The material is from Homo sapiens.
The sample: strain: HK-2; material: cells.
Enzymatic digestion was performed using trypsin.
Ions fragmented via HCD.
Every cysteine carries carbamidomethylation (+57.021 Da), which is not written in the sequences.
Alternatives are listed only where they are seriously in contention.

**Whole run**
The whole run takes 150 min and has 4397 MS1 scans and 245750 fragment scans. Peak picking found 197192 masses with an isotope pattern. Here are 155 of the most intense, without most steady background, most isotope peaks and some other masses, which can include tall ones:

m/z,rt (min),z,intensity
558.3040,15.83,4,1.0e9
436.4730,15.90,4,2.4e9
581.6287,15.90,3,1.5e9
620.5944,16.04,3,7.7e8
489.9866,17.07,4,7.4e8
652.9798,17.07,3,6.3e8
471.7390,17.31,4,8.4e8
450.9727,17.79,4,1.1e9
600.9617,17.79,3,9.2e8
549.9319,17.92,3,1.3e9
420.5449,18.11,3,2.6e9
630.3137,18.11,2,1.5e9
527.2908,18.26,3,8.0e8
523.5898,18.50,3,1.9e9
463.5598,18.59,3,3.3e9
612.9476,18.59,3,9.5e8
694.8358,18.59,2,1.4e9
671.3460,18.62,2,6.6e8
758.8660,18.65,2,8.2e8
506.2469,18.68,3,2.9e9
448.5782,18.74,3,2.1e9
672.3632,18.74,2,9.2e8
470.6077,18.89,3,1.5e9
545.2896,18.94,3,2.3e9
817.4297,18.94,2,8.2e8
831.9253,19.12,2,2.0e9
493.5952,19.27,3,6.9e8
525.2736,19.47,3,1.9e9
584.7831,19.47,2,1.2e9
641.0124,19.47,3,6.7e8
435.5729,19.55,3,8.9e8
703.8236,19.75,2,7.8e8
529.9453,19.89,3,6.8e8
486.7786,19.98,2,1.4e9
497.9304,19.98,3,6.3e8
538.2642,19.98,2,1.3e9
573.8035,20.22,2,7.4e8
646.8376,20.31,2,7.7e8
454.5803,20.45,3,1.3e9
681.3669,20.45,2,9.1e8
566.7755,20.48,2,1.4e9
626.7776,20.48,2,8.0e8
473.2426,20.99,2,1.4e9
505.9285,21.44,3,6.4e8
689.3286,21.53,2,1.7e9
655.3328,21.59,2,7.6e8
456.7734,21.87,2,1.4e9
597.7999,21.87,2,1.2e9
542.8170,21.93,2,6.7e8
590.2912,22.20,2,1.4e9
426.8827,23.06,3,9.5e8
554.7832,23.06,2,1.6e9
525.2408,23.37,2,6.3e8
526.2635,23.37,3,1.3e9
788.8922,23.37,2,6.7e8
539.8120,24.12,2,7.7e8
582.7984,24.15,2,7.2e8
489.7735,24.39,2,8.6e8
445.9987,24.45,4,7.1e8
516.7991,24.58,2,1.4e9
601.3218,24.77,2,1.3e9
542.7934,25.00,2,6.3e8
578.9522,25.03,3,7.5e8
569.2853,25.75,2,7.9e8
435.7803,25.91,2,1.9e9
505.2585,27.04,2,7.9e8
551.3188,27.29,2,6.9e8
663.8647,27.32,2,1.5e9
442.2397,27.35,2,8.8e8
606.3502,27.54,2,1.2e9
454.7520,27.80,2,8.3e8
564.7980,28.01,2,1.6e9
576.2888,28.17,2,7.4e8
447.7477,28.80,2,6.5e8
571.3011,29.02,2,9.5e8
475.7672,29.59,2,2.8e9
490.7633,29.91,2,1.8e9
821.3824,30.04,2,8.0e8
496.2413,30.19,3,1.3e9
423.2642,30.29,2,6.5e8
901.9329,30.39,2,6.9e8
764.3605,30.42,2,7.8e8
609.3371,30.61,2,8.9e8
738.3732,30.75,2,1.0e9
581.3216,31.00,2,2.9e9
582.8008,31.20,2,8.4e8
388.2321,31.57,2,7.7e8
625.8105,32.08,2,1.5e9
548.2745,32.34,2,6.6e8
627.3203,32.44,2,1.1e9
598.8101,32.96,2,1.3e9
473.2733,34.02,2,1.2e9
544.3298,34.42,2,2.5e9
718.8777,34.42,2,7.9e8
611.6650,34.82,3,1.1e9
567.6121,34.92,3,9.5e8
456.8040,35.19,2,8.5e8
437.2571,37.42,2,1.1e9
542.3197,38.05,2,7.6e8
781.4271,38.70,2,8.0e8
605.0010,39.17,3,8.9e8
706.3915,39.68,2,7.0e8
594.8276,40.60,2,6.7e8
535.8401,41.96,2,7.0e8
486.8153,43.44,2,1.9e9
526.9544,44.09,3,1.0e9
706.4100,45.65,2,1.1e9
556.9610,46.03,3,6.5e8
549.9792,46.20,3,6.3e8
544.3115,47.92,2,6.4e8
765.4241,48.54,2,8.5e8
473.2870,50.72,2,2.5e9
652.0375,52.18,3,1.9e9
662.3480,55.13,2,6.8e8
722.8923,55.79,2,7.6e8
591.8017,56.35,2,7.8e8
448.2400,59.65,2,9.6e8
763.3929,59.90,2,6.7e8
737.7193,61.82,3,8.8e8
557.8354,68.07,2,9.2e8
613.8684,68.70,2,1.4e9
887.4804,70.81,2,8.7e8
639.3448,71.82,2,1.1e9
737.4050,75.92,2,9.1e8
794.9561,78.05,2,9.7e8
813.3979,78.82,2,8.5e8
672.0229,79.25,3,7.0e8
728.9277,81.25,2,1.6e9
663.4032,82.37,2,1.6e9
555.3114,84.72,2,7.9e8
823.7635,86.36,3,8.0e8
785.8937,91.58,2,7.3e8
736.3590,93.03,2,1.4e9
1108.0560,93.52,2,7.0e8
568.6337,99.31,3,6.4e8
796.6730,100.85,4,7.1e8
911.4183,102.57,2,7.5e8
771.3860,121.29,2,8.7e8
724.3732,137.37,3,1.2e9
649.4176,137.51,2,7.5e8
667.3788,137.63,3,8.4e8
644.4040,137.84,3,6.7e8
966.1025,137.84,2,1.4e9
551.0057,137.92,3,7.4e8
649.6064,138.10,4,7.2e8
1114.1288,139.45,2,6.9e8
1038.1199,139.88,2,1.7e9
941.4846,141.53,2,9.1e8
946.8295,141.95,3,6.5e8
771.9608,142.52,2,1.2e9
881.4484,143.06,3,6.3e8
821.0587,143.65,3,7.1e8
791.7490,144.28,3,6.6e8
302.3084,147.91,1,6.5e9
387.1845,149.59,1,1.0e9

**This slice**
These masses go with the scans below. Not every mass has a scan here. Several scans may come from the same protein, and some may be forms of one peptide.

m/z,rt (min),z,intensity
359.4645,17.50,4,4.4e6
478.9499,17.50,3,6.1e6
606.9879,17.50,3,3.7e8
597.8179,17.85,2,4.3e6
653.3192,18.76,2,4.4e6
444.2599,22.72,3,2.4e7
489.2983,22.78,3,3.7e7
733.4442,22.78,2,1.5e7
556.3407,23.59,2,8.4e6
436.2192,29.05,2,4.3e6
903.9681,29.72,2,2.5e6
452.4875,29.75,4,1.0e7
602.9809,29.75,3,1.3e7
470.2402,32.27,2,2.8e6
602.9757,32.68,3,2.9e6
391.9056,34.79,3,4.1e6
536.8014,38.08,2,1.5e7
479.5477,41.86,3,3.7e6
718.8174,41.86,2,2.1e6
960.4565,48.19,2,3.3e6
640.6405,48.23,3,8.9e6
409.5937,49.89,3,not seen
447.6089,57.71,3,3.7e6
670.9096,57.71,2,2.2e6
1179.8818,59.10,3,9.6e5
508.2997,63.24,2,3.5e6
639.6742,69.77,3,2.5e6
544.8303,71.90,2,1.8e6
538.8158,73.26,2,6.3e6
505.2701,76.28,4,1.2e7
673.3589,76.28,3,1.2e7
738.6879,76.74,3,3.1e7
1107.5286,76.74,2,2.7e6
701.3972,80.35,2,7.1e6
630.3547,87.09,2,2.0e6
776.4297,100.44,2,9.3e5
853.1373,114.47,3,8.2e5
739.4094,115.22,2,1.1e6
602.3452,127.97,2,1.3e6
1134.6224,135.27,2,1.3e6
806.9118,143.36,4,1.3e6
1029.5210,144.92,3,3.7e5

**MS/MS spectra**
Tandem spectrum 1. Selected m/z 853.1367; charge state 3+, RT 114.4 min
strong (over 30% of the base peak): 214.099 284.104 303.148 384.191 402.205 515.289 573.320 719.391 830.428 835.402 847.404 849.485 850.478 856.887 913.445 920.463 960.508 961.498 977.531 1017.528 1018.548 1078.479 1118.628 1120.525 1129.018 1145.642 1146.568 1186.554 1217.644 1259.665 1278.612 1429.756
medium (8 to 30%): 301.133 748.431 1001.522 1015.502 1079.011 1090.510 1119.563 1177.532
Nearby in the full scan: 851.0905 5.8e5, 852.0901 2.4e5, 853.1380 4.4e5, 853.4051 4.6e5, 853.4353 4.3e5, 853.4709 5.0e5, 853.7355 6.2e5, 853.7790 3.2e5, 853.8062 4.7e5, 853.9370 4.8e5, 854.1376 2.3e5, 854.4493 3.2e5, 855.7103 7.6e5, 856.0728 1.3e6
Interpreted peaks: 748.431 = y7; 849.485 = y8 +T; 977.531 = y9 +Q; 1145.642 = y11 +PA; 573.320 = y11^2+; 1259.665 = y12 +N; 1429.756 = y14 +GI; 402.205 = b5; 515.289 = b6 +I; 1015.502 = b11; 960.508 = y9-NH3; 384.191 = b5-H2O
Rank 1: AATSAIITNDGIGINPAQTAGNVFLK
Match confidence: 0.90
Protein: Ubiquitin-fold modifier 1 (UFM1, P61960)

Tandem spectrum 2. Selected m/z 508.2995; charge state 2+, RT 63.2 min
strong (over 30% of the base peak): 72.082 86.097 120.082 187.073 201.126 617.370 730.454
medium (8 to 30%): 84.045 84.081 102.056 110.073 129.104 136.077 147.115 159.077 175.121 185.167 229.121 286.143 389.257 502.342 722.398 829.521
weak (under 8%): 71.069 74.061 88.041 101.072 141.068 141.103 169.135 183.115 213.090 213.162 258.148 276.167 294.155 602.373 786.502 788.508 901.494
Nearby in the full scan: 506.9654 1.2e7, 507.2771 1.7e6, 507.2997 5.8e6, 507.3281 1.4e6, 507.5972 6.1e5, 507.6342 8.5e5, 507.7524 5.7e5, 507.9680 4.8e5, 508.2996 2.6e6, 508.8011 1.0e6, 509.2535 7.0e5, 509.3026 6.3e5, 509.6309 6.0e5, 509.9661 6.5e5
Interpreted peaks: 175.121 = y1 +R; 276.167 = y2 +T; 389.257 = y3 +L; 502.342 = y4 +I; 617.370 = y5 +D; 730.454 = y6 +L; 829.521 = y7 +V; 187.073 = b2 +GE; 286.143 = b3 +V; 159.077 = a2; 258.148 = a3; 185.167 = int. VL-CO; 201.126 = int. EV-CO; 213.162 = int. VL; 229.121 = int. EV; 72.082 = imm(V); 74.061 = imm(T); 84.045 = imm(E-H2O); 86.097 = imm(L/I); 88.041 = imm(D); 102.056 = imm(E)
Rank 1: GEVLDILTR
Match confidence: 0.99
Protein: Flotillin-1 (FLOT1, O75955)

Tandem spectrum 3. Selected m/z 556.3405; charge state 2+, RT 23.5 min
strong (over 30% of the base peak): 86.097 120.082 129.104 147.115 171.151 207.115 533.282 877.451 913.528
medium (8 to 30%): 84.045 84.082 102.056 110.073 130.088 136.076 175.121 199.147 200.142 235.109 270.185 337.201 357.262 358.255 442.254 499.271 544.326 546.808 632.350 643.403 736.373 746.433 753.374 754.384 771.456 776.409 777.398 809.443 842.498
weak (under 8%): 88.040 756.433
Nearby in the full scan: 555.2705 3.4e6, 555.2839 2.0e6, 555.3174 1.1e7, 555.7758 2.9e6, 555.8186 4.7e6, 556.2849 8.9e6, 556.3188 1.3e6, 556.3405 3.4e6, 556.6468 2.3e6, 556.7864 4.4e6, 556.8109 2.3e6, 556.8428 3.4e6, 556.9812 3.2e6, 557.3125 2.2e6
Interpreted peaks: 175.121 = y1 +R; 544.326 = y5; 643.403 = y6 +V; 771.456 = y8 +GA; 842.498 = y9 +A; 913.528 = y10 +A; 199.147 = b2 +VV; 270.185 = b3 +A; 171.151 = a2; 84.045 = imm(Q-NH3); 86.097 = imm(L/I)
Rank 1: VVAAGAVGLAQR
Match confidence: 0.90
Protein: Medium-chain specific acyl-CoA dehydrogenase, mitochondrial (ACADM, P11310)

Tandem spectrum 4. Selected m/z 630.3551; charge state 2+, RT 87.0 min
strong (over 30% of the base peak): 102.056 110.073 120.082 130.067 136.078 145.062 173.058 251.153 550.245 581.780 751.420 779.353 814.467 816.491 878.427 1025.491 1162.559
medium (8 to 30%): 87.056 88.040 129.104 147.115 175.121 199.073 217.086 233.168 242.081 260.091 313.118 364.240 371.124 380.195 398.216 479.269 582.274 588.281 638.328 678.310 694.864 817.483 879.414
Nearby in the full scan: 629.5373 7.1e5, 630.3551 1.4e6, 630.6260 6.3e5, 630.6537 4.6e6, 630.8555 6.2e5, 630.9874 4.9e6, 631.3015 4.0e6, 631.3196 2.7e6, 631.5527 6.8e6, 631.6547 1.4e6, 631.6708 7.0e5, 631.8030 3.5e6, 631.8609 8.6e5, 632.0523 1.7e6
Interpreted peaks: 147.115 = y1 +K; 816.491 = y8; 217.086 = b2 +ES; 129.104 = y1-H2O; 199.073 = b2-H2O; 313.118 = b3-H2O; 102.056 = a1; 87.056 = imm(N); 88.040 = imm(D)
Rank 1: ESNIGDLASILK
Match confidence: 0.55
Protein: Cleavage stimulation factor subunit 3 (CSTF3, Q12996), if the peptide is right

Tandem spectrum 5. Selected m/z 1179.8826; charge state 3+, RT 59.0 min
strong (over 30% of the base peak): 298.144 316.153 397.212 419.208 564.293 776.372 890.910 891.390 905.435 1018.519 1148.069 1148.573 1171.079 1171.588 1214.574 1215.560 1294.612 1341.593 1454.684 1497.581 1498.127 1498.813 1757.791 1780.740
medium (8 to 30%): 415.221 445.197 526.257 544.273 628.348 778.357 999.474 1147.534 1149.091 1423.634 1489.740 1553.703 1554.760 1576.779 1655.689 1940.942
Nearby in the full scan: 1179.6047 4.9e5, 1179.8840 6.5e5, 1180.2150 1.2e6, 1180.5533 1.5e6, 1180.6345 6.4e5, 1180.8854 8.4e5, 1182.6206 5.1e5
Interpreted peaks: 564.293 = y4; 776.372 = y6 +PD; 1147.534 = y9 +EIE; 1294.612 = y10 +F; 1423.634 = y11 +E; 890.910 = y14^2+ +PEM; 316.153 = b3 +VES; 415.221 = b4 +V; 544.273 = b5 +E; 1757.791 = b16; 1553.703 = y26-NH3^2+; 298.144 = b3-H2O; 397.212 = b4-H2O; 526.257 = b5-H2O; 445.197 = int. ESVE
Rank 1: VESVEPSENEASKELEPEMEFEIEPDKECK
Match confidence: 0.60
Protein: Pinin (PNN, Q9H307), if the peptide is right

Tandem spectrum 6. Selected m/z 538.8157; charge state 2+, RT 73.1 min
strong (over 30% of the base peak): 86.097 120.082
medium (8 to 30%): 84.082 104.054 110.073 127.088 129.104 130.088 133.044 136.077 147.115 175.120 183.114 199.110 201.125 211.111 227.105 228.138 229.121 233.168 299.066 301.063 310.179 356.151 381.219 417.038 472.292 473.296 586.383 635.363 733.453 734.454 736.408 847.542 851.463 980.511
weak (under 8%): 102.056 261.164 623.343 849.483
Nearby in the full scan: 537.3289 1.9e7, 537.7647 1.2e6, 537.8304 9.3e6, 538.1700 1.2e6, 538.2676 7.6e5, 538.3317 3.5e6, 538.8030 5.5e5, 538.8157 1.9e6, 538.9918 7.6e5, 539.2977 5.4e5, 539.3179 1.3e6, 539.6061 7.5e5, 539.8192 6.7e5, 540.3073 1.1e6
Interpreted peaks: 147.115 = y1 +K; 635.363 = y6; 736.408 = y7 +T; 849.483 = y8 +L; 228.138 = b2 +IN; 129.104 = y1-H2O; 130.088 = y1-NH3; 211.111 = b2-NH3; 84.082 = imm(K-NH3); 86.097 = imm(L/I); 120.082 = imm(F)
Rank 1: INLTGFLNGK
Match confidence: 0.85
Protein: Serine/arginine repetitive matrix protein 1 (SRRM1, Q8IYB3)

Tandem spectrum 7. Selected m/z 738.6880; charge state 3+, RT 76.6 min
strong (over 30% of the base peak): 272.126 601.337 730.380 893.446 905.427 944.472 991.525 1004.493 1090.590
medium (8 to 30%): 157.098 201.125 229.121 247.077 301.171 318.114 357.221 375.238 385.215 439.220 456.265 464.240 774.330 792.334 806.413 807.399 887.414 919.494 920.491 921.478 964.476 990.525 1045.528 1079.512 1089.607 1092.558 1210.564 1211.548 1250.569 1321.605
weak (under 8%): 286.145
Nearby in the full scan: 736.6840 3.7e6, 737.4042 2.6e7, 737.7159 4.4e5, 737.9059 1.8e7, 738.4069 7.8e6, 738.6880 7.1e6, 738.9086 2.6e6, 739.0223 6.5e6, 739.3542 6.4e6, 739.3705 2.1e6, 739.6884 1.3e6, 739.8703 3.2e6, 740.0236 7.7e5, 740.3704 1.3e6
Interpreted peaks: 375.238 = y3 +ISR; 601.337 = y5 +PE; 301.171 = y5^2+; 730.380 = y6 +E; 893.446 = y7 +Y; 964.476 = y8 +A; 1079.512 = y9 +D; 1210.564 = y10 +M; 792.334 = b7; 905.427 = b8 +L; 1004.493 = b9 +V; 1250.569 = b11 +MD; 1321.605 = b12 +A; 774.330 = b7-H2O; 887.414 = b8-H2O; 201.125 = int. IS; 247.077 = int. MD; 318.114 = int. MDA
Rank 1: FFDHSGTLVMDAYEPEISR
Match confidence: 0.99
Protein: Signal peptidase complex subunit 2 (SPCS2, Q15005)

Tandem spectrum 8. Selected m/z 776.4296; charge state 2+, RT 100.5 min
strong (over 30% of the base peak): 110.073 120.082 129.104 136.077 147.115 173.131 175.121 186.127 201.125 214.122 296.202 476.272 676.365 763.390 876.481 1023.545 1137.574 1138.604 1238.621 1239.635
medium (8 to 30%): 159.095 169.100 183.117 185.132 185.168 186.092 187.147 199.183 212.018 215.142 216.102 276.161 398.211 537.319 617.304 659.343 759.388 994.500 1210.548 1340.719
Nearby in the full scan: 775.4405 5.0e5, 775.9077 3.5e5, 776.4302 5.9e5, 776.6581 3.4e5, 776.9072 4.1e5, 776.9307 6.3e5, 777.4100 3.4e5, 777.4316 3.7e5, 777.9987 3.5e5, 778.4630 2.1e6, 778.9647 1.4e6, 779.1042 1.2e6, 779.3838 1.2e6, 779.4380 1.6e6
Interpreted peaks: 147.115 = y1 +K; 276.161 = y2 +E; 476.272 = y4 +TV; 763.390 = y7 +SEA; 1023.545 = y9 +FI; 1137.574 = y10 +N; 1238.621 = y11 +T; 201.125 = b2 +IS; 676.365 = b6; 876.481 = b8 +IS; 129.104 = y1-H2O; 183.117 = b2-H2O; 296.202 = b3-H2O; 659.343 = b6-NH3; 173.131 = a2; 187.147 = int. LT-CO; 215.142 = int. LT; 120.082 = imm(F); 1239.635 = y11 13C
Rank 1: ISLTNFISEATVEK
Match confidence: 0.99
Protein: Protein AAR2 homolog (AAR2, Q9Y312)

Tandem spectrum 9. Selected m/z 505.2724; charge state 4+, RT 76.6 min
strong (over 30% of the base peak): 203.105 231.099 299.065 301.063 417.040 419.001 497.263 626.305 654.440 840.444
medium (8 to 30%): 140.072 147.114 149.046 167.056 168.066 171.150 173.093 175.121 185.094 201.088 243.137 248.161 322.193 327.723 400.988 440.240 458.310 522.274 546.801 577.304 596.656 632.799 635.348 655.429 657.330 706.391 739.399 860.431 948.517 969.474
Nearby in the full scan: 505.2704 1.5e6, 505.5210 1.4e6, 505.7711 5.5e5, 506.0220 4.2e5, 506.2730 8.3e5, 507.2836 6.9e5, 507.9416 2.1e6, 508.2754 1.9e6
Interpreted peaks: 175.121 = y1 +R; 440.240 = y3 +HQ; 497.263 = y4 +G; 626.305 = y5 +E; 739.399 = y6 +L; 840.444 = y7 +T; 969.474 = y8 +E; 577.304 = y10^2+ +AL; 596.656 = y16^3+; 231.099 = b2 +TE; 203.105 = a2; 173.093 = int. EA-CO; 201.088 = int. EA; 243.137 = int. EI; 322.193 = int. IAH
Rank 1: TEAEIAHIALETLEGHQR
Match confidence: 0.99
Protein: Flotillin-1 (FLOT1, O75955)

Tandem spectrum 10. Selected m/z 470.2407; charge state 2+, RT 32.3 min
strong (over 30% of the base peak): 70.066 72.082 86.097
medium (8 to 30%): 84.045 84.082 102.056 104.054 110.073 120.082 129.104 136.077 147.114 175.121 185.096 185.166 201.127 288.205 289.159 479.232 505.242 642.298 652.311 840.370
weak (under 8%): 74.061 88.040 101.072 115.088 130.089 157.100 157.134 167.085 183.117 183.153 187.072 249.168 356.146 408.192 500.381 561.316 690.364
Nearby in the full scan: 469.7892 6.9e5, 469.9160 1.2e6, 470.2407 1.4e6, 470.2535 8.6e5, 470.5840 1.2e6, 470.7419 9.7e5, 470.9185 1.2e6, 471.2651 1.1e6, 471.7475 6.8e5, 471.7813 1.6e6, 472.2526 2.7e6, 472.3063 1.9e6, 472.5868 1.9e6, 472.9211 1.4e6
Interpreted peaks: 147.114 = y1 +K; 408.192 = y3 +CT; 479.232 = y4 +A; 642.298 = y5 +Y; 129.104 = y1-H2O; 157.100 = a2; 74.061 = imm(T); 84.082 = imm(K-NH3); 86.097 = imm(L/I); 136.077 = imm(Y)
Rank 1: [Acetyl]-AALYACTK
Match confidence: 0.99
Protein: Protein FAM76A (FAM76A, Q8TAV0)

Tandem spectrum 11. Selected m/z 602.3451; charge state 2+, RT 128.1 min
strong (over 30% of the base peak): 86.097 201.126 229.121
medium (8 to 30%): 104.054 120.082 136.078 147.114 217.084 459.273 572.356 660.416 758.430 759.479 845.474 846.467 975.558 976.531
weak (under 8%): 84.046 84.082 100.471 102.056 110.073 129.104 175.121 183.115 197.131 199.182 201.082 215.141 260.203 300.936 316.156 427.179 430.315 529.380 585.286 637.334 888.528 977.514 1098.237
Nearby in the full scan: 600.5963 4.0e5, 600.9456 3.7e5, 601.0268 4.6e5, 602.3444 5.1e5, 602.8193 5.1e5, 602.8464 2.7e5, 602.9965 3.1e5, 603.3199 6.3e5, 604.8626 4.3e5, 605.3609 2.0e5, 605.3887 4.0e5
Interpreted peaks: 147.114 = y1 +K; 260.203 = y2 +L; 529.380 = y5 +VGL; 660.416 = y6 +M; 759.479 = y7 +V; 888.528 = y8 +E; 975.558 = y9 +S; 229.121 = b2 +DI; 316.156 = b3 +S; 129.104 = y1-H2O; 427.179 = b4-H2O; 201.126 = a2; 217.084 = int. SE; 84.046 = imm(E-H2O); 84.082 = imm(K-NH3); 86.097 = imm(L/I); 102.056 = imm(E); 104.054 = imm(M)
Rank 1: DISEVMVGLLK
Match confidence: 0.99
Protein: Retinol dehydrogenase 14 (RDH14, Q9HBH5)

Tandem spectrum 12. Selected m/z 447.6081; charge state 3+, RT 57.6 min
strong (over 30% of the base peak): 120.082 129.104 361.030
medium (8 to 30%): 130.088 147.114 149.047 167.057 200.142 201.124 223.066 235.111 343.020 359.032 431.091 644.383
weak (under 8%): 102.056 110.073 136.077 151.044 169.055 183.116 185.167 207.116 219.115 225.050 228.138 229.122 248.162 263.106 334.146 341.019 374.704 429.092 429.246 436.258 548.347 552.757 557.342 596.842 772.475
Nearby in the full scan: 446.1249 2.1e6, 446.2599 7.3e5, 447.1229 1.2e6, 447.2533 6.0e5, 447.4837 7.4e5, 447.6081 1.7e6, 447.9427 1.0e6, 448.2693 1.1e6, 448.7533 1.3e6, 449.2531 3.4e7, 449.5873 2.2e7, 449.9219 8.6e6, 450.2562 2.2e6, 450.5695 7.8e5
Interpreted peaks: 147.114 = y1 +K; 248.162 = y2 +T; 644.383 = y5 +PWI; 772.475 = y6 +K; 557.342 = y9^2+ +EVI; 228.138 = b2 +NL; 129.104 = y1-H2O; 130.088 = y1-NH3; 200.142 = a2; 102.056 = imm(E)
Rank 1: NLEVIKPWITK
Match confidence: 0.85
Protein: Serine/arginine repetitive matrix protein 1 (SRRM1, Q8IYB3)

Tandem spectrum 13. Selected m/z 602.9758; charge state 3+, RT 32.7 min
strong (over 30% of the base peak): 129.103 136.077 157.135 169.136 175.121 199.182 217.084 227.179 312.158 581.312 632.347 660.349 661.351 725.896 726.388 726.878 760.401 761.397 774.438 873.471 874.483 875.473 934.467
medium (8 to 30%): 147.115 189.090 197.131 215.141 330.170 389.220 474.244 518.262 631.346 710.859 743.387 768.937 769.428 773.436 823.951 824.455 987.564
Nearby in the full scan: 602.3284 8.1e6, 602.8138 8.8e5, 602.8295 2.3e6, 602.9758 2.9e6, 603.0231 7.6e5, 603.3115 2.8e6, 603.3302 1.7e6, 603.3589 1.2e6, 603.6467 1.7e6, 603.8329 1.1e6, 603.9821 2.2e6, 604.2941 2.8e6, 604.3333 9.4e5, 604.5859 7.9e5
Interpreted peaks: 175.121 = y1 +R; 581.312 = y4 +YKD; 710.859 = y11^2+; 934.467 = y7-H2O; 157.135 = a2; 136.077 = imm(Y)
Rank 1: AIMAHMTVEEIYKDR
Match confidence: 0.60
Protein: Flotillin-1 (FLOT1, O75955), if the peptide is right

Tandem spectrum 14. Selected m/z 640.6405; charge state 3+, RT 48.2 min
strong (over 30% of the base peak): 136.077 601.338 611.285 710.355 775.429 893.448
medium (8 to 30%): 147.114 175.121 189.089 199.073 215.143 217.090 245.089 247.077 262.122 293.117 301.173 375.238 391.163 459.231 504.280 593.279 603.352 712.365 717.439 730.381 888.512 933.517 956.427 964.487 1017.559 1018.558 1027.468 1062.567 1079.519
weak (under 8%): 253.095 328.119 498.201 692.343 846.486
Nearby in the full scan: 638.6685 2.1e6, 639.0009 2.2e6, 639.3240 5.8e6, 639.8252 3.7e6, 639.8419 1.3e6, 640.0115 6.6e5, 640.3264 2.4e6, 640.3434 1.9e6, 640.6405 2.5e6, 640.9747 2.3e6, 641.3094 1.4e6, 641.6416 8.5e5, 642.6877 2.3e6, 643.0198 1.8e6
Compared with scan 7, the neutral mass is about 294.14 Da lighter. The peaks in common include scan 7's y3, y5, y5^2+, y6, y7, y8 and y9. Moved by the same mass: scan 7's b7 to 498.201 (b5 here), b8 to 611.285 (b6 here), b9 to 710.355 (b7 here), b11 to 956.427 (b9 here), b12 to 1027.468 (b10 here).
Interpreted peaks: 175.121 = y1 +R; 375.238 = y3 +IS; 504.280 = y4 +E; 601.338 = y5 +P; 301.173 = y5^2+; 730.381 = y6 +E; 893.448 = y7 +Y; 964.487 = y8 +A; 1079.519 = y9 +D; 253.095 = b2 +DH; 498.201 = b5 +SGT; 611.285 = b6 +L; 710.355 = b7 +V; 956.427 = b9 +MD; 1027.468 = b10 +A; 712.365 = y6-H2O; 593.279 = b6-H2O; 692.343 = b7-H2O; 215.143 = int. TL; 247.077 = int. MD; 293.117 = int. YE; 459.231 = int. LVMD; 136.077 = imm(Y)
Rank 1: DHSGTLVMDAYEPEISR
Match confidence: 0.99
Protein: Signal peptidase complex subunit 2 (SPCS2, Q15005)

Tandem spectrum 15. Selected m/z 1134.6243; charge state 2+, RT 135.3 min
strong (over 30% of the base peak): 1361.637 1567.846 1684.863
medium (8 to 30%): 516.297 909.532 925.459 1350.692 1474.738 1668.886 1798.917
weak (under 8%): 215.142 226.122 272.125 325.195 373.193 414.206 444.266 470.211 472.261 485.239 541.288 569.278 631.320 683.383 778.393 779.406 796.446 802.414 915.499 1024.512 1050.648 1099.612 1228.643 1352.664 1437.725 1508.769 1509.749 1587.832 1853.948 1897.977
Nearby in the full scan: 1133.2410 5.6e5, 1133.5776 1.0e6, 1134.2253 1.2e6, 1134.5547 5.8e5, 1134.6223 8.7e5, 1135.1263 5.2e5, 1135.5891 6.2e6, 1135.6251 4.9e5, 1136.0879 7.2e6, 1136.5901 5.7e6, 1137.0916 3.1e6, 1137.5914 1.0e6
Interpreted peaks: 802.414 = y7; 915.499 = y8 +I; 1099.612 = y10 +AL; 1228.643 = y11 +E; 1567.846 = y14 +PEL; 1668.886 = y15 +T; 1853.948 = y18 +GGA; 215.142 = b2 +TL; 683.383 = b8-H2O
Rank 1: TLVTGGATPELEALIAEENALR
Match confidence: 0.90
Protein: Calcium-activated potassium channel subunit alpha-1 (KCNMA1, Q12791)
Another precursor seems to contribute: GPAFVNPLIPESPEEEELFR (2+), giving 226.122 = b3; 472.261 = b5; 1361.637 = y11; 1684.863 = y14; 1897.977 = y16

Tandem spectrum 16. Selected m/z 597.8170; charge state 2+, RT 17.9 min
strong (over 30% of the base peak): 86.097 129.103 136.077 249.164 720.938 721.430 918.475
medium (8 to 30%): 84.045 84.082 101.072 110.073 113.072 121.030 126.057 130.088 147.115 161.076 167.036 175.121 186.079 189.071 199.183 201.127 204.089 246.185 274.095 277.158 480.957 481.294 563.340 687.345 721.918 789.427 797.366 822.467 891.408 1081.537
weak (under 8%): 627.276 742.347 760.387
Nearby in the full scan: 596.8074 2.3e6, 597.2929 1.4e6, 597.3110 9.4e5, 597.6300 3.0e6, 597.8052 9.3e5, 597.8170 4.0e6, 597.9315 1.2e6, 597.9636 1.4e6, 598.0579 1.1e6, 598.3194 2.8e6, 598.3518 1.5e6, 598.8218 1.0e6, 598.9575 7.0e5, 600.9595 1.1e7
Interpreted peaks: 175.121 = y1 +R; 789.427 = y7; 918.475 = y8 +E; 1081.537 = y9 +Y; 277.158 = b2 +IY; 249.164 = a2; 84.045 = imm(E-H2O); 86.097 = imm(L/I); 101.072 = imm(Q); 136.077 = imm(Y)
Rank 1: IYEGTSQIQR
Match confidence: 0.75
Protein: Medium-chain specific acyl-CoA dehydrogenase, mitochondrial (ACADM, P11310), if the peptide is right

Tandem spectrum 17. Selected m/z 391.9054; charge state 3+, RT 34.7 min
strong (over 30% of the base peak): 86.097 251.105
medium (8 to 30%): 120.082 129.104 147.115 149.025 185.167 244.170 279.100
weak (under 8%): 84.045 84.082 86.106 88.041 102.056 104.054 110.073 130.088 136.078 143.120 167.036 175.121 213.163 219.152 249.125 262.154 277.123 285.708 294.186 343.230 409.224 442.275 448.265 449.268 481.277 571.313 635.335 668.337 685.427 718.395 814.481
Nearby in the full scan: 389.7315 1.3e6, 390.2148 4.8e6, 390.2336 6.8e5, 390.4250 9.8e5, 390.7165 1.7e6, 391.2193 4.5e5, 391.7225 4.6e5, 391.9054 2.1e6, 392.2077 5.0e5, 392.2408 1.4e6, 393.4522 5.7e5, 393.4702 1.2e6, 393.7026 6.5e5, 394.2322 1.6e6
Interpreted peaks: 147.115 = y1 +K; 244.170 = y2 +P; 285.708 = y5^2+ +VKV; 685.427 = y6 +D; 814.481 = y7 +E; 481.277 = y8^2+ +F; 213.163 = b2 +IV; 129.104 = y1-H2O; 130.088 = y1-NH3; 185.167 = a2; 249.125 = int. FE-CO; 277.123 = int. FE; 442.275 = int. DVKV; 84.045 = imm(E-H2O); 84.082 = imm(K-NH3); 86.097 = imm(L/I); 88.041 = imm(D); 102.056 = imm(E); 120.082 = imm(F)
Rank 1: IVFEDVKVPK
Match confidence: 0.95
Protein: Medium-chain specific acyl-CoA dehydrogenase, mitochondrial (ACADM, P11310)

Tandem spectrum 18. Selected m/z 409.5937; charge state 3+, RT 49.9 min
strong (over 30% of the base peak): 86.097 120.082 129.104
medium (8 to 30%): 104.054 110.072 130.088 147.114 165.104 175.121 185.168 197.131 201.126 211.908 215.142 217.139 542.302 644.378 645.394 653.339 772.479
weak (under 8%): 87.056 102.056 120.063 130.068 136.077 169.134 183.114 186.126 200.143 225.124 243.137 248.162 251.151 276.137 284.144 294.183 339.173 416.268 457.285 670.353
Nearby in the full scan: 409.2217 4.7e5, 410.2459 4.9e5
Compared with scan 12, this peptide measures about 114.04 Da lighter. Recurring here: scan 12's y1, y2, y5 and y6.
Interpreted peaks: 147.114 = y1 +K; 248.162 = y2 +T; 644.378 = y5 +PWI; 772.479 = y6 +K; 243.137 = b2 +LE; 129.104 = y1-H2O; 130.088 = y1-NH3; 225.124 = b2-H2O; 215.142 = a2; 86.097 = imm(L/I); 102.056 = imm(E)
Rank 1: LEVIKPWITK
Match confidence: 0.99
Protein: Serine/arginine repetitive matrix protein 1 (SRRM1, Q8IYB3)

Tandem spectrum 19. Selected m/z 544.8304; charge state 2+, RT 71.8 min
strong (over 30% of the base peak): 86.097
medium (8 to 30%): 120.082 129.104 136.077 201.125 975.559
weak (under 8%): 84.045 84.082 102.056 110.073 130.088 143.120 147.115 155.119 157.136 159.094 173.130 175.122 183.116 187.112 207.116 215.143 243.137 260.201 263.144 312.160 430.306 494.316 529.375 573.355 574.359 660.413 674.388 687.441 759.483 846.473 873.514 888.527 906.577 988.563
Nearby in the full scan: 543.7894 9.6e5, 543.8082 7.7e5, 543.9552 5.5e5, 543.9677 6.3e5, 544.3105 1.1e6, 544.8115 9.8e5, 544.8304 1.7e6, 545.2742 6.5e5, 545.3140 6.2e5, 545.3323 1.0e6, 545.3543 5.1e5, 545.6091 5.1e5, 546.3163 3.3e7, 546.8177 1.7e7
Compared with scan 11, the neutral mass is about 115.03 Da lighter. Recurring here: that scan's y1, y2, y5, y6, y7, y8 and y9. Shifted by that mass: scan 11's b3 to 201.125 (b2 here).
Interpreted peaks: 147.115 = y1 +K; 260.201 = y2 +L; 430.306 = y4 +GL; 529.375 = y5 +V; 660.413 = y6 +M; 759.483 = y7 +V; 888.527 = y8 +E; 975.559 = y9 +S; 201.125 = b2 +IS; 129.104 = y1-H2O; 130.088 = y1-NH3; 183.116 = b2-H2O; 312.160 = b3-H2O; 173.130 = a2; 84.045 = imm(E-H2O); 84.082 = imm(K-NH3); 86.097 = imm(L/I); 102.056 = imm(E)
Rank 1: ISEVMVGLLK
Match confidence: 0.99
Protein: Retinol dehydrogenase 14 (RDH14, Q9HBH5)

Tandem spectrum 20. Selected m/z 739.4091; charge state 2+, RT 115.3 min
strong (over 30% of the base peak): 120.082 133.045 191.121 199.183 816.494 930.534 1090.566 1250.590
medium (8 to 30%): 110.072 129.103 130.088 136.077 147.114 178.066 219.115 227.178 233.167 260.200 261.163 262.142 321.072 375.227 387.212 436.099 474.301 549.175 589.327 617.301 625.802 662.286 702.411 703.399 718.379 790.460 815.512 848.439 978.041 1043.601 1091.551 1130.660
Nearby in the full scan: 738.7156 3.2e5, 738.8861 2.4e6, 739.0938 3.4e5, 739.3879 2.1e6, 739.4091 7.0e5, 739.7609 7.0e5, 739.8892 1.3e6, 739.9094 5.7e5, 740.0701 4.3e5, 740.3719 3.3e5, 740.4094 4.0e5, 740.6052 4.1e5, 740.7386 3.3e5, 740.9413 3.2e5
Interpreted peaks: 147.114 = y1 +K; 260.200 = y2 +L; 816.494 = y8; 1130.660 = y11 +SNI; 219.115 = b2 +AF; 129.103 = y1-H2O; 130.088 = y1-NH3; 191.121 = a2; 120.082 = imm(F)
Rank 1: AFESNIGDLASILK
Match confidence: 0.90
Protein: Cleavage stimulation factor subunit 3 (CSTF3, Q12996)

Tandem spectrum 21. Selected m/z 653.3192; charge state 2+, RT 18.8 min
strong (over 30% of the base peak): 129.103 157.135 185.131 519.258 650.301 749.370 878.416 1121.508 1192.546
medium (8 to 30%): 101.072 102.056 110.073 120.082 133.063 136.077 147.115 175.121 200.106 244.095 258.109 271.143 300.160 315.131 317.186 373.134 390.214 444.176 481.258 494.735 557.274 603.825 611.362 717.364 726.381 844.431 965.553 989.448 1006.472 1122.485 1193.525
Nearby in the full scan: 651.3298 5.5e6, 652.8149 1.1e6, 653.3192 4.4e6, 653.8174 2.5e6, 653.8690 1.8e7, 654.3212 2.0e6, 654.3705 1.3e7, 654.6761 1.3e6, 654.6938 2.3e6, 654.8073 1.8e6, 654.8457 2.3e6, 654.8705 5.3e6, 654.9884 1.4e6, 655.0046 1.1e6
Interpreted peaks: 175.121 = y1 +R; 390.214 = y3 +TN; 519.258 = y4 +E; 650.301 = y5 +M; 749.370 = y6 +V; 878.416 = y7 +E; 1006.472 = y8 +Q; 1121.508 = y9 +D; 1192.546 = y10 +A; 185.131 = b2 +IA; 300.160 = b3 +D; 989.448 = y8-NH3; 494.735 = y8-H2O^2+; 157.135 = a2; 244.095 = int. DQ; 315.131 = int. ADQ; 444.176 = int. ADQE; 101.072 = imm(Q); 102.056 = imm(E)
Rank 1: IADQEVMETNR
Match confidence: 0.99
Protein: Pinin (PNN, Q9H307)

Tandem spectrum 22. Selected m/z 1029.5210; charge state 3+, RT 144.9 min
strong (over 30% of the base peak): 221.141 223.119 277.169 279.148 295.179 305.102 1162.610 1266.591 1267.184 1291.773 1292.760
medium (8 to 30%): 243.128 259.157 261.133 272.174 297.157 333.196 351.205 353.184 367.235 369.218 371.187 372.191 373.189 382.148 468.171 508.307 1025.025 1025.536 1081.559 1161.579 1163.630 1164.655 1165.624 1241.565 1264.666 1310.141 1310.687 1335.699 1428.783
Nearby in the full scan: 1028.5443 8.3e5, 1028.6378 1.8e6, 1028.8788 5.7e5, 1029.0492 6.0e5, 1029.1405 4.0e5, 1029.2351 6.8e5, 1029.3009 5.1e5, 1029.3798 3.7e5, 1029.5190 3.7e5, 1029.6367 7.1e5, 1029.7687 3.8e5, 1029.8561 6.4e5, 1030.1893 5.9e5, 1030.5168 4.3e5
Interpreted peaks: 508.307 = y4; 1291.773 = y11; 1428.783 = y12 +H; 1025.025 = y17^2+; 1081.559 = y18^2+ +L; 1161.579 = y19^2+ +C; 305.102 = b2 +[Acetyl]-MM; 468.171 = b3 +Y; 1025.536 = y17^2+ 13C
Rank 1: [Acetyl]-MMYSPICLTQDEFHPFIEALLPHVR
Match confidence: 0.90
Protein: Nuclear factor 1 B-type (NFIB, O00712)

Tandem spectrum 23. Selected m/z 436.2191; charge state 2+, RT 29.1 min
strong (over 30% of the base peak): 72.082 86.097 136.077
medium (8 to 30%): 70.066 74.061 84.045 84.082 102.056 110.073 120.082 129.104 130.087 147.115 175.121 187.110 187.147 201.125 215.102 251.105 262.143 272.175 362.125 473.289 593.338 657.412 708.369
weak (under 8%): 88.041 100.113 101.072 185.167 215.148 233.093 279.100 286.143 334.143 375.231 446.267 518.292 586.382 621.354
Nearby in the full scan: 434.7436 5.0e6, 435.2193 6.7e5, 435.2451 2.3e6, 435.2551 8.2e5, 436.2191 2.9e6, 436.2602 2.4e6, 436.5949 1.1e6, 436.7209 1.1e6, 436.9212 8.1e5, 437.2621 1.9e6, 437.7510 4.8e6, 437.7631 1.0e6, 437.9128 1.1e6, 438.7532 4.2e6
Interpreted peaks: 147.115 = y1 +K; 262.143 = y2 +D; 375.231 = y3 +L; 446.267 = y4 +A; 593.338 = y5 +F; 708.369 = y6 +D; 279.100 = b2 +YD; 129.104 = y1-H2O; 130.087 = y1-NH3; 251.105 = a2; 334.143 = int. DFA; 84.082 = imm(K-NH3); 86.097 = imm(L/I); 88.041 = imm(D); 120.082 = imm(F); 136.077 = imm(Y)
Rank 1: YDFALDK
Match confidence: 0.99
Protein: Cleavage stimulation factor subunit 3 (CSTF3, Q12996)

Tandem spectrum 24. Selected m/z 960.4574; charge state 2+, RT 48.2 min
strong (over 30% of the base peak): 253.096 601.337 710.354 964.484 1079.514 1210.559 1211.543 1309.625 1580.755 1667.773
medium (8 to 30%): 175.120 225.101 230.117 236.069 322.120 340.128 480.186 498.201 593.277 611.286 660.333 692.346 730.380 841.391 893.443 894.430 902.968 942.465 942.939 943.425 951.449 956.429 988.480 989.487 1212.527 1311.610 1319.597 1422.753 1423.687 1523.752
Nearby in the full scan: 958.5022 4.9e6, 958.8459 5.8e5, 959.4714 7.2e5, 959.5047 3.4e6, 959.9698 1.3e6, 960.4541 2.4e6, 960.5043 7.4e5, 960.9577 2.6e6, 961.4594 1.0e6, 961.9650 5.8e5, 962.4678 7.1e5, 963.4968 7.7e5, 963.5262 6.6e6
The same neutral mass as scan 14, at another charge and at about the same time. Recurring here: scan 14's b7, b9, y1, y5, y6, y7, y8 and y9.
Interpreted peaks: 175.120 = y1 +R; 601.337 = y5; 730.380 = y6 +E; 893.443 = y7 +Y; 964.484 = y8 +A; 1079.514 = y9 +D; 1210.559 = y10 +M; 1309.625 = y11 +V; 1523.752 = y13 +TL; 1580.755 = y14 +G; 253.096 = b2 +DH; 340.128 = b3 +S; 498.201 = b5 +GT; 611.286 = b6 +L; 710.354 = b7 +V; 841.391 = b8 +M; 956.429 = b9 +D; 894.430 = y16-NH3^2+; 322.120 = b3-H2O; 480.186 = b5-H2O; 593.277 = b6-H2O; 692.346 = b7-H2O; 225.101 = a2; 951.449 = precursor-H2O^2+
Rank 1: DHSGTLVMDAYEPEISR
Match confidence: 0.99
Protein: Signal peptidase complex subunit 2 (SPCS2, Q15005)

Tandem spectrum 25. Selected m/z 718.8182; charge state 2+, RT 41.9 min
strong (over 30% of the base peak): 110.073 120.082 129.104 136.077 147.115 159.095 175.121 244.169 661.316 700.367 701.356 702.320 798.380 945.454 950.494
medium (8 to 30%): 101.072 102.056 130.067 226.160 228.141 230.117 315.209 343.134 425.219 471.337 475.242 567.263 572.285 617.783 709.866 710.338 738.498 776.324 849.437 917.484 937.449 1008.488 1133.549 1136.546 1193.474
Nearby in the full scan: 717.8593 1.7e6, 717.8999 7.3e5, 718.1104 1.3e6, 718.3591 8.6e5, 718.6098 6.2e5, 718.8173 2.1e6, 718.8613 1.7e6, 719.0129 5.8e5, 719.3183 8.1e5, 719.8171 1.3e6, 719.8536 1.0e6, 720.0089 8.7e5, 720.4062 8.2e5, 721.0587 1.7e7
Interpreted peaks: 147.115 = y1 +K; 244.169 = y2 +P; 315.209 = y3 +A; 475.242 = y4 +C; 661.316 = y5 +W; 798.380 = y6 +H; 945.454 = y7 +F; 567.263 = y9^2+ +GM; 617.783 = y10^2+ +T; 776.324 = b7; 1193.474 = b10 +WCA; 129.104 = y1-H2O; 343.134 = b4-H2O; 110.073 = imm(H); 120.082 = imm(F); 159.095 = imm(W)
Rank 1: DSTGMFHWCAPK
Match confidence: 0.99
Protein: Calcium-activated potassium channel subunit alpha-1 (KCNMA1, Q12791)

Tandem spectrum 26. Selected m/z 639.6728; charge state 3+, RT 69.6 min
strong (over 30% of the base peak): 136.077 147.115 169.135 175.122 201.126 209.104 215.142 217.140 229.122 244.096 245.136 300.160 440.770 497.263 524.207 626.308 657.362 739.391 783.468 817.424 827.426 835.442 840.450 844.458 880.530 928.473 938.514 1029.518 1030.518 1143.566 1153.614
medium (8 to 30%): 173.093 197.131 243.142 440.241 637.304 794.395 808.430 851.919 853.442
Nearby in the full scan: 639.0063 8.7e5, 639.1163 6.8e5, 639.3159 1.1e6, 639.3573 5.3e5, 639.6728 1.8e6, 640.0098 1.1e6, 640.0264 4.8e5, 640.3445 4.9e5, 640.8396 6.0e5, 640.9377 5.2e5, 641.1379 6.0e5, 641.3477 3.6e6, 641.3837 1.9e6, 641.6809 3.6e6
Compared with scan 9, this peptide measures about 101.06 Da lighter. The peaks in common include that scan's y1, y3, y4, y5, y6 and y7.
Interpreted peaks: 175.122 = y1 +R; 440.241 = y3 +HQ; 497.263 = y4 +G; 626.308 = y5 +E; 739.391 = y6 +L; 840.450 = y7 +T; 1153.614 = y10 +ALE; 835.442 = b8; 817.424 = b8-H2O; 173.093 = a2; 300.160 = int. LEG
Rank 1: EAEIAHIALETLEGHQR
Match confidence: 0.90
Protein: Flotillin-1 (FLOT1, O75955)

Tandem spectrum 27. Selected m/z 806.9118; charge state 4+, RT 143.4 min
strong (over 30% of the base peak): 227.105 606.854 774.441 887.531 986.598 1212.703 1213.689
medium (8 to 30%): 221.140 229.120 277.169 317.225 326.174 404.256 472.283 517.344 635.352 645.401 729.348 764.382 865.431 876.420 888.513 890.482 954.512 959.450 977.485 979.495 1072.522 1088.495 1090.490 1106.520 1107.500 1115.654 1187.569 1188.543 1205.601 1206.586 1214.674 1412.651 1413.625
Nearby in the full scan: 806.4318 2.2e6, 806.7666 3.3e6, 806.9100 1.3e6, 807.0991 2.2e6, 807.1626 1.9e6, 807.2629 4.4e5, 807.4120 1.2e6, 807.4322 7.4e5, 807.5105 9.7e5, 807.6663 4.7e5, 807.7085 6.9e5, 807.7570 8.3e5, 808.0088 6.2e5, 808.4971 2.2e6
Interpreted peaks: 472.283 = y4; 635.352 = y5 +Y; 764.382 = y6 +E; 865.431 = y7 +T; 979.495 = y8 +N; 1412.651 = y13; 1072.522 = b11
Rank 1: AFAGDIANQLATDAVQILGGN[Deamidated]GFNTEYPVEK
Match confidence: 0.55
Protein: Medium-chain specific acyl-CoA dehydrogenase, mitochondrial (ACADM, P11310), if the peptide is right

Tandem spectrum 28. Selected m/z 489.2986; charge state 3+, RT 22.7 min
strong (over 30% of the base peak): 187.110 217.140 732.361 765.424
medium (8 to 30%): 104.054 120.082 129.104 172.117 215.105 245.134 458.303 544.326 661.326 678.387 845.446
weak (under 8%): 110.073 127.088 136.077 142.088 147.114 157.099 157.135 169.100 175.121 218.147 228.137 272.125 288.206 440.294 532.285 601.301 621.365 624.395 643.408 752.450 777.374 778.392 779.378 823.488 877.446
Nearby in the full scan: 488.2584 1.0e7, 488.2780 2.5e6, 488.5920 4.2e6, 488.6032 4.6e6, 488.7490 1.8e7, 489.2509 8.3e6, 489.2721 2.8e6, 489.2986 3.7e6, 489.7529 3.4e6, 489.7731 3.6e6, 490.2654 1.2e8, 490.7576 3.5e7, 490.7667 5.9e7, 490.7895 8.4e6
Interpreted peaks: 175.121 = y1 +R; 544.326 = y5; 752.450 = b8; 823.488 = b9 +A; 169.100 = b3-H2O^2+; 678.387 = b7-NH3
Rank 1: TRPVVAAGAVGLAQR
Match confidence: 0.90
Protein: Medium-chain specific acyl-CoA dehydrogenase, mitochondrial (ACADM, P11310)

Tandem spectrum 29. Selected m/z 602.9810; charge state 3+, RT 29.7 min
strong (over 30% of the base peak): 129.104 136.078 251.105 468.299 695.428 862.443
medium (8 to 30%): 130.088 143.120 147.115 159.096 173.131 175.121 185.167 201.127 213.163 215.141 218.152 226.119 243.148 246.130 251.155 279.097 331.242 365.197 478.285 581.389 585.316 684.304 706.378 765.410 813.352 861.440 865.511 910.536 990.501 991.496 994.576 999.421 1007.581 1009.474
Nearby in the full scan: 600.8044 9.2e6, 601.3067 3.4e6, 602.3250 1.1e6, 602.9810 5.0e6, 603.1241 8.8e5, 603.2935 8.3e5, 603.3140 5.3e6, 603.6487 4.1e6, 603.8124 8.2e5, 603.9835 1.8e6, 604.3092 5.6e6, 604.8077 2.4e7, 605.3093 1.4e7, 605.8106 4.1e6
Interpreted peaks: 147.115 = y1 +K; 218.152 = y2 +A; 331.242 = y3 +L; 468.299 = y4 +H; 581.389 = y5 +I; 695.428 = y6 +N; 994.576 = y9 +EGI; 279.097 = b2 +DY; 684.304 = b5 +NKY; 813.352 = b6 +E; 999.421 = b8 +EG; 129.104 = y1-H2O; 130.088 = y1-NH3; 201.127 = y2-NH3; 251.105 = a2; 243.148 = int. NK; 251.155 = int. IH; 365.197 = int. NIH; 478.285 = int. INIH; 136.078 = imm(Y)
Rank 1: DYNKYEEGINIHLAK
Match confidence: 0.99
Protein: Cleavage stimulation factor subunit 3 (CSTF3, Q12996)

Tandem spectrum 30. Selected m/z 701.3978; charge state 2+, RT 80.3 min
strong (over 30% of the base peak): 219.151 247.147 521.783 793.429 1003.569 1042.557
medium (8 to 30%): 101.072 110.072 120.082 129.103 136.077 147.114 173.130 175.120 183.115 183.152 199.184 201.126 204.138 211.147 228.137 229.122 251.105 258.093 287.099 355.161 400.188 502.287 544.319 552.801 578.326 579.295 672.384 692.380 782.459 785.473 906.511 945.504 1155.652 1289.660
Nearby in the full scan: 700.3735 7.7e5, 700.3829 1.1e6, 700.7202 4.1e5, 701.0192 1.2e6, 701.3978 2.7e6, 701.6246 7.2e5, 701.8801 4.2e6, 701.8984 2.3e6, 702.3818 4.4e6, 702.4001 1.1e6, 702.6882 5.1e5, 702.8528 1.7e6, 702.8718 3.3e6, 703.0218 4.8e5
Interpreted peaks: 175.120 = y1 +R; 672.384 = y5; 785.473 = y6 +I; 945.504 = y7 +C; 1042.557 = y8 +P; 521.783 = y8^2+; 1155.652 = y9 +L; 578.326 = y9^2+; 247.147 = b2 +FV; 219.151 = a2; 183.152 = int. LP-CO; 211.147 = int. LP; 258.093 = int. PC; 101.072 = imm(Q); 120.082 = imm(F)
Rank 1: FVLPCIQQIQR
Match confidence: 0.99
Protein: Flotillin-1 (FLOT1, O75955)

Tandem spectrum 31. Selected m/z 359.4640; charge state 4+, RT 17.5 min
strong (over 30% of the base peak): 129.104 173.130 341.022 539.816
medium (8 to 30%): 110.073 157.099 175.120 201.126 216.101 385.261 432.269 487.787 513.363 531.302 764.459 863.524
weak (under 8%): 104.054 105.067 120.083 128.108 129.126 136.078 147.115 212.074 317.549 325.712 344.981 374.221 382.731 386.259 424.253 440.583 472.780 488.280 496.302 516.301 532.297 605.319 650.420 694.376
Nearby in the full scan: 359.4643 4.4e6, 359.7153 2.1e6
Interpreted peaks: 175.120 = y1 +R; 385.261 = y3 +PL; 513.363 = y4 +K; 650.420 = y5 +H; 325.712 = y5^2+; 764.459 = y6 +N; 382.731 = y6^2+; 863.524 = y7 +V; 432.269 = y7^2+; 496.302 = y8^2+ +Q; 539.816 = y9^2+ +S; 157.099 = b2 +GV; 374.221 = y6-NH3^2+; 487.787 = y8-NH3^2+; 531.302 = y9-NH3^2+; 129.104 = a2; 173.130 = int. SI-CO; 201.126 = int. SI; 216.101 = int. SQ; 110.073 = imm(H)
Rank 1: GVSISQVNHKPLR
Match confidence: 0.99
Protein: Flotillin-1 (FLOT1, O75955)

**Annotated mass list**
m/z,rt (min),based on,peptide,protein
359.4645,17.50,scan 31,GVSISQVNHKPLR,FLOT1
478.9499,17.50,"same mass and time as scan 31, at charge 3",GVSISQVNHKPLR,FLOT1
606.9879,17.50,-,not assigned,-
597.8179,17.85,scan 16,IYEGTSQIQR (uncertain),"ACADM, if the peptide is right"
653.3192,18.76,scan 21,IADQEVMETNR,PNN
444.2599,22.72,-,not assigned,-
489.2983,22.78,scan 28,TRPVVAAGAVGLAQR,ACADM
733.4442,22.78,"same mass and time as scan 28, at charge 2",TRPVVAAGAVGLAQR,ACADM
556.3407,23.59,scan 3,VVAAGAVGLAQR,ACADM
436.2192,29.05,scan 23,YDFALDK,CSTF3
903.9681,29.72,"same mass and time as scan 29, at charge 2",DYNKYEEGINIHLAK,CSTF3
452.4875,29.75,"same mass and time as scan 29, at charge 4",DYNKYEEGINIHLAK,CSTF3
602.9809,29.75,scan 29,DYNKYEEGINIHLAK,CSTF3
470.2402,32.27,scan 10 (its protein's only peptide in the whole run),[Acetyl]-AALYACTK,FAM76A (rests on one peptide)
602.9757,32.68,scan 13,AIMAHMTVEEIYKDR (uncertain),"FLOT1, if the peptide is right"
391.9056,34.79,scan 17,IVFEDVKVPK,ACADM
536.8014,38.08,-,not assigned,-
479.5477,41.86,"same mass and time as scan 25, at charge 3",DSTGMFHWCAPK,KCNMA1
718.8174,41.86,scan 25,DSTGMFHWCAPK,KCNMA1
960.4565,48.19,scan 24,DHSGTLVMDAYEPEISR,SPCS2
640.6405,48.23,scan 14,DHSGTLVMDAYEPEISR,SPCS2
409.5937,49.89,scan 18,LEVIKPWITK,SRRM1
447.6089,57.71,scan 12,NLEVIKPWITK,SRRM1
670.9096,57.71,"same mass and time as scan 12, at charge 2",NLEVIKPWITK,SRRM1
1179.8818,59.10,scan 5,VESVEPSENEASKELEPEMEFEIEPDKECK (uncertain),"PNN, if the peptide is right"
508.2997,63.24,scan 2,GEVLDILTR,FLOT1
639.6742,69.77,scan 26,EAEIAHIALETLEGHQR,FLOT1
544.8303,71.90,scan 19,ISEVMVGLLK,RDH14
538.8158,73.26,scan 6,INLTGFLNGK,SRRM1
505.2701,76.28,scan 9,TEAEIAHIALETLEGHQR,FLOT1
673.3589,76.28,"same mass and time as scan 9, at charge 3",TEAEIAHIALETLEGHQR,FLOT1
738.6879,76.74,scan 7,FFDHSGTLVMDAYEPEISR,SPCS2
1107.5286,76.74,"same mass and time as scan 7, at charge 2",FFDHSGTLVMDAYEPEISR,SPCS2
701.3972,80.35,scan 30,FVLPCIQQIQR,FLOT1
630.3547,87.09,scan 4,ESNIGDLASILK (uncertain),"CSTF3, if the peptide is right"
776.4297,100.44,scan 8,ISLTNFISEATVEK,AAR2
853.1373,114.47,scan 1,AATSAIITNDGIGINPAQTAGNVFLK,UFM1
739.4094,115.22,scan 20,AFESNIGDLASILK,CSTF3
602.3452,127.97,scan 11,DISEVMVGLLK,RDH14
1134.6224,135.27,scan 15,TLVTGGATPELEALIAEENALR,KCNMA1
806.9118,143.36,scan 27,AFAGDIANQLATDAVQILGGN[Deamidated]GFNTEYPVEK (uncertain),"ACADM, if the peptide is right"
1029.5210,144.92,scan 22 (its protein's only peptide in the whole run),[Acetyl]-MMYSPICLTQDEFHPFIEALLPHVR,NFIB (rests on one peptide)

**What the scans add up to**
- Scans 2, 9, 26, 30 and 31: 5 peptides of Flotillin-1 (FLOT1, O75955). These scans cover residues 30-40, 92-109, 395-403 and 413-425 of its 427 residues. Scan 13 may belong here too.
- Scans 3, 17 and 28: 3 peptides of Medium-chain specific acyl-CoA dehydrogenase, mitochondrial (ACADM, P11310). These scans cover residues 250-259 and 280-294 of its 421 residues. Scans 16 and 27 may belong here too.
- Scans 6, 12 and 18: 3 peptides of Serine/arginine repetitive matrix protein 1 (SRRM1, Q8IYB3). These scans cover residues 44-54 and 87-96 of its 904 residues.
- Scans 7, 14 and 24: 2 peptides of Signal peptidase complex subunit 2 (SPCS2, Q15005). These scans cover residues 196-214 of its 226 residues.
- Scans 11 and 19: 2 peptides of Retinol dehydrogenase 14 (RDH14, Q9HBH5). These scans cover residues 326-336 of its 336 residues.
- Scans 15 and 25: 2 peptides of Calcium-activated potassium channel subunit alpha-1 (KCNMA1, Q12791). These scans cover residues 810-821 and 1062-1083 of its 1236 residues.
- Scans 20, 23 and 29: 3 peptides of Cleavage stimulation factor subunit 3 (CSTF3, Q12996). These scans cover residues 126-132, 189-203 and 490-503 of its 717 residues. Scan 4 may belong here too.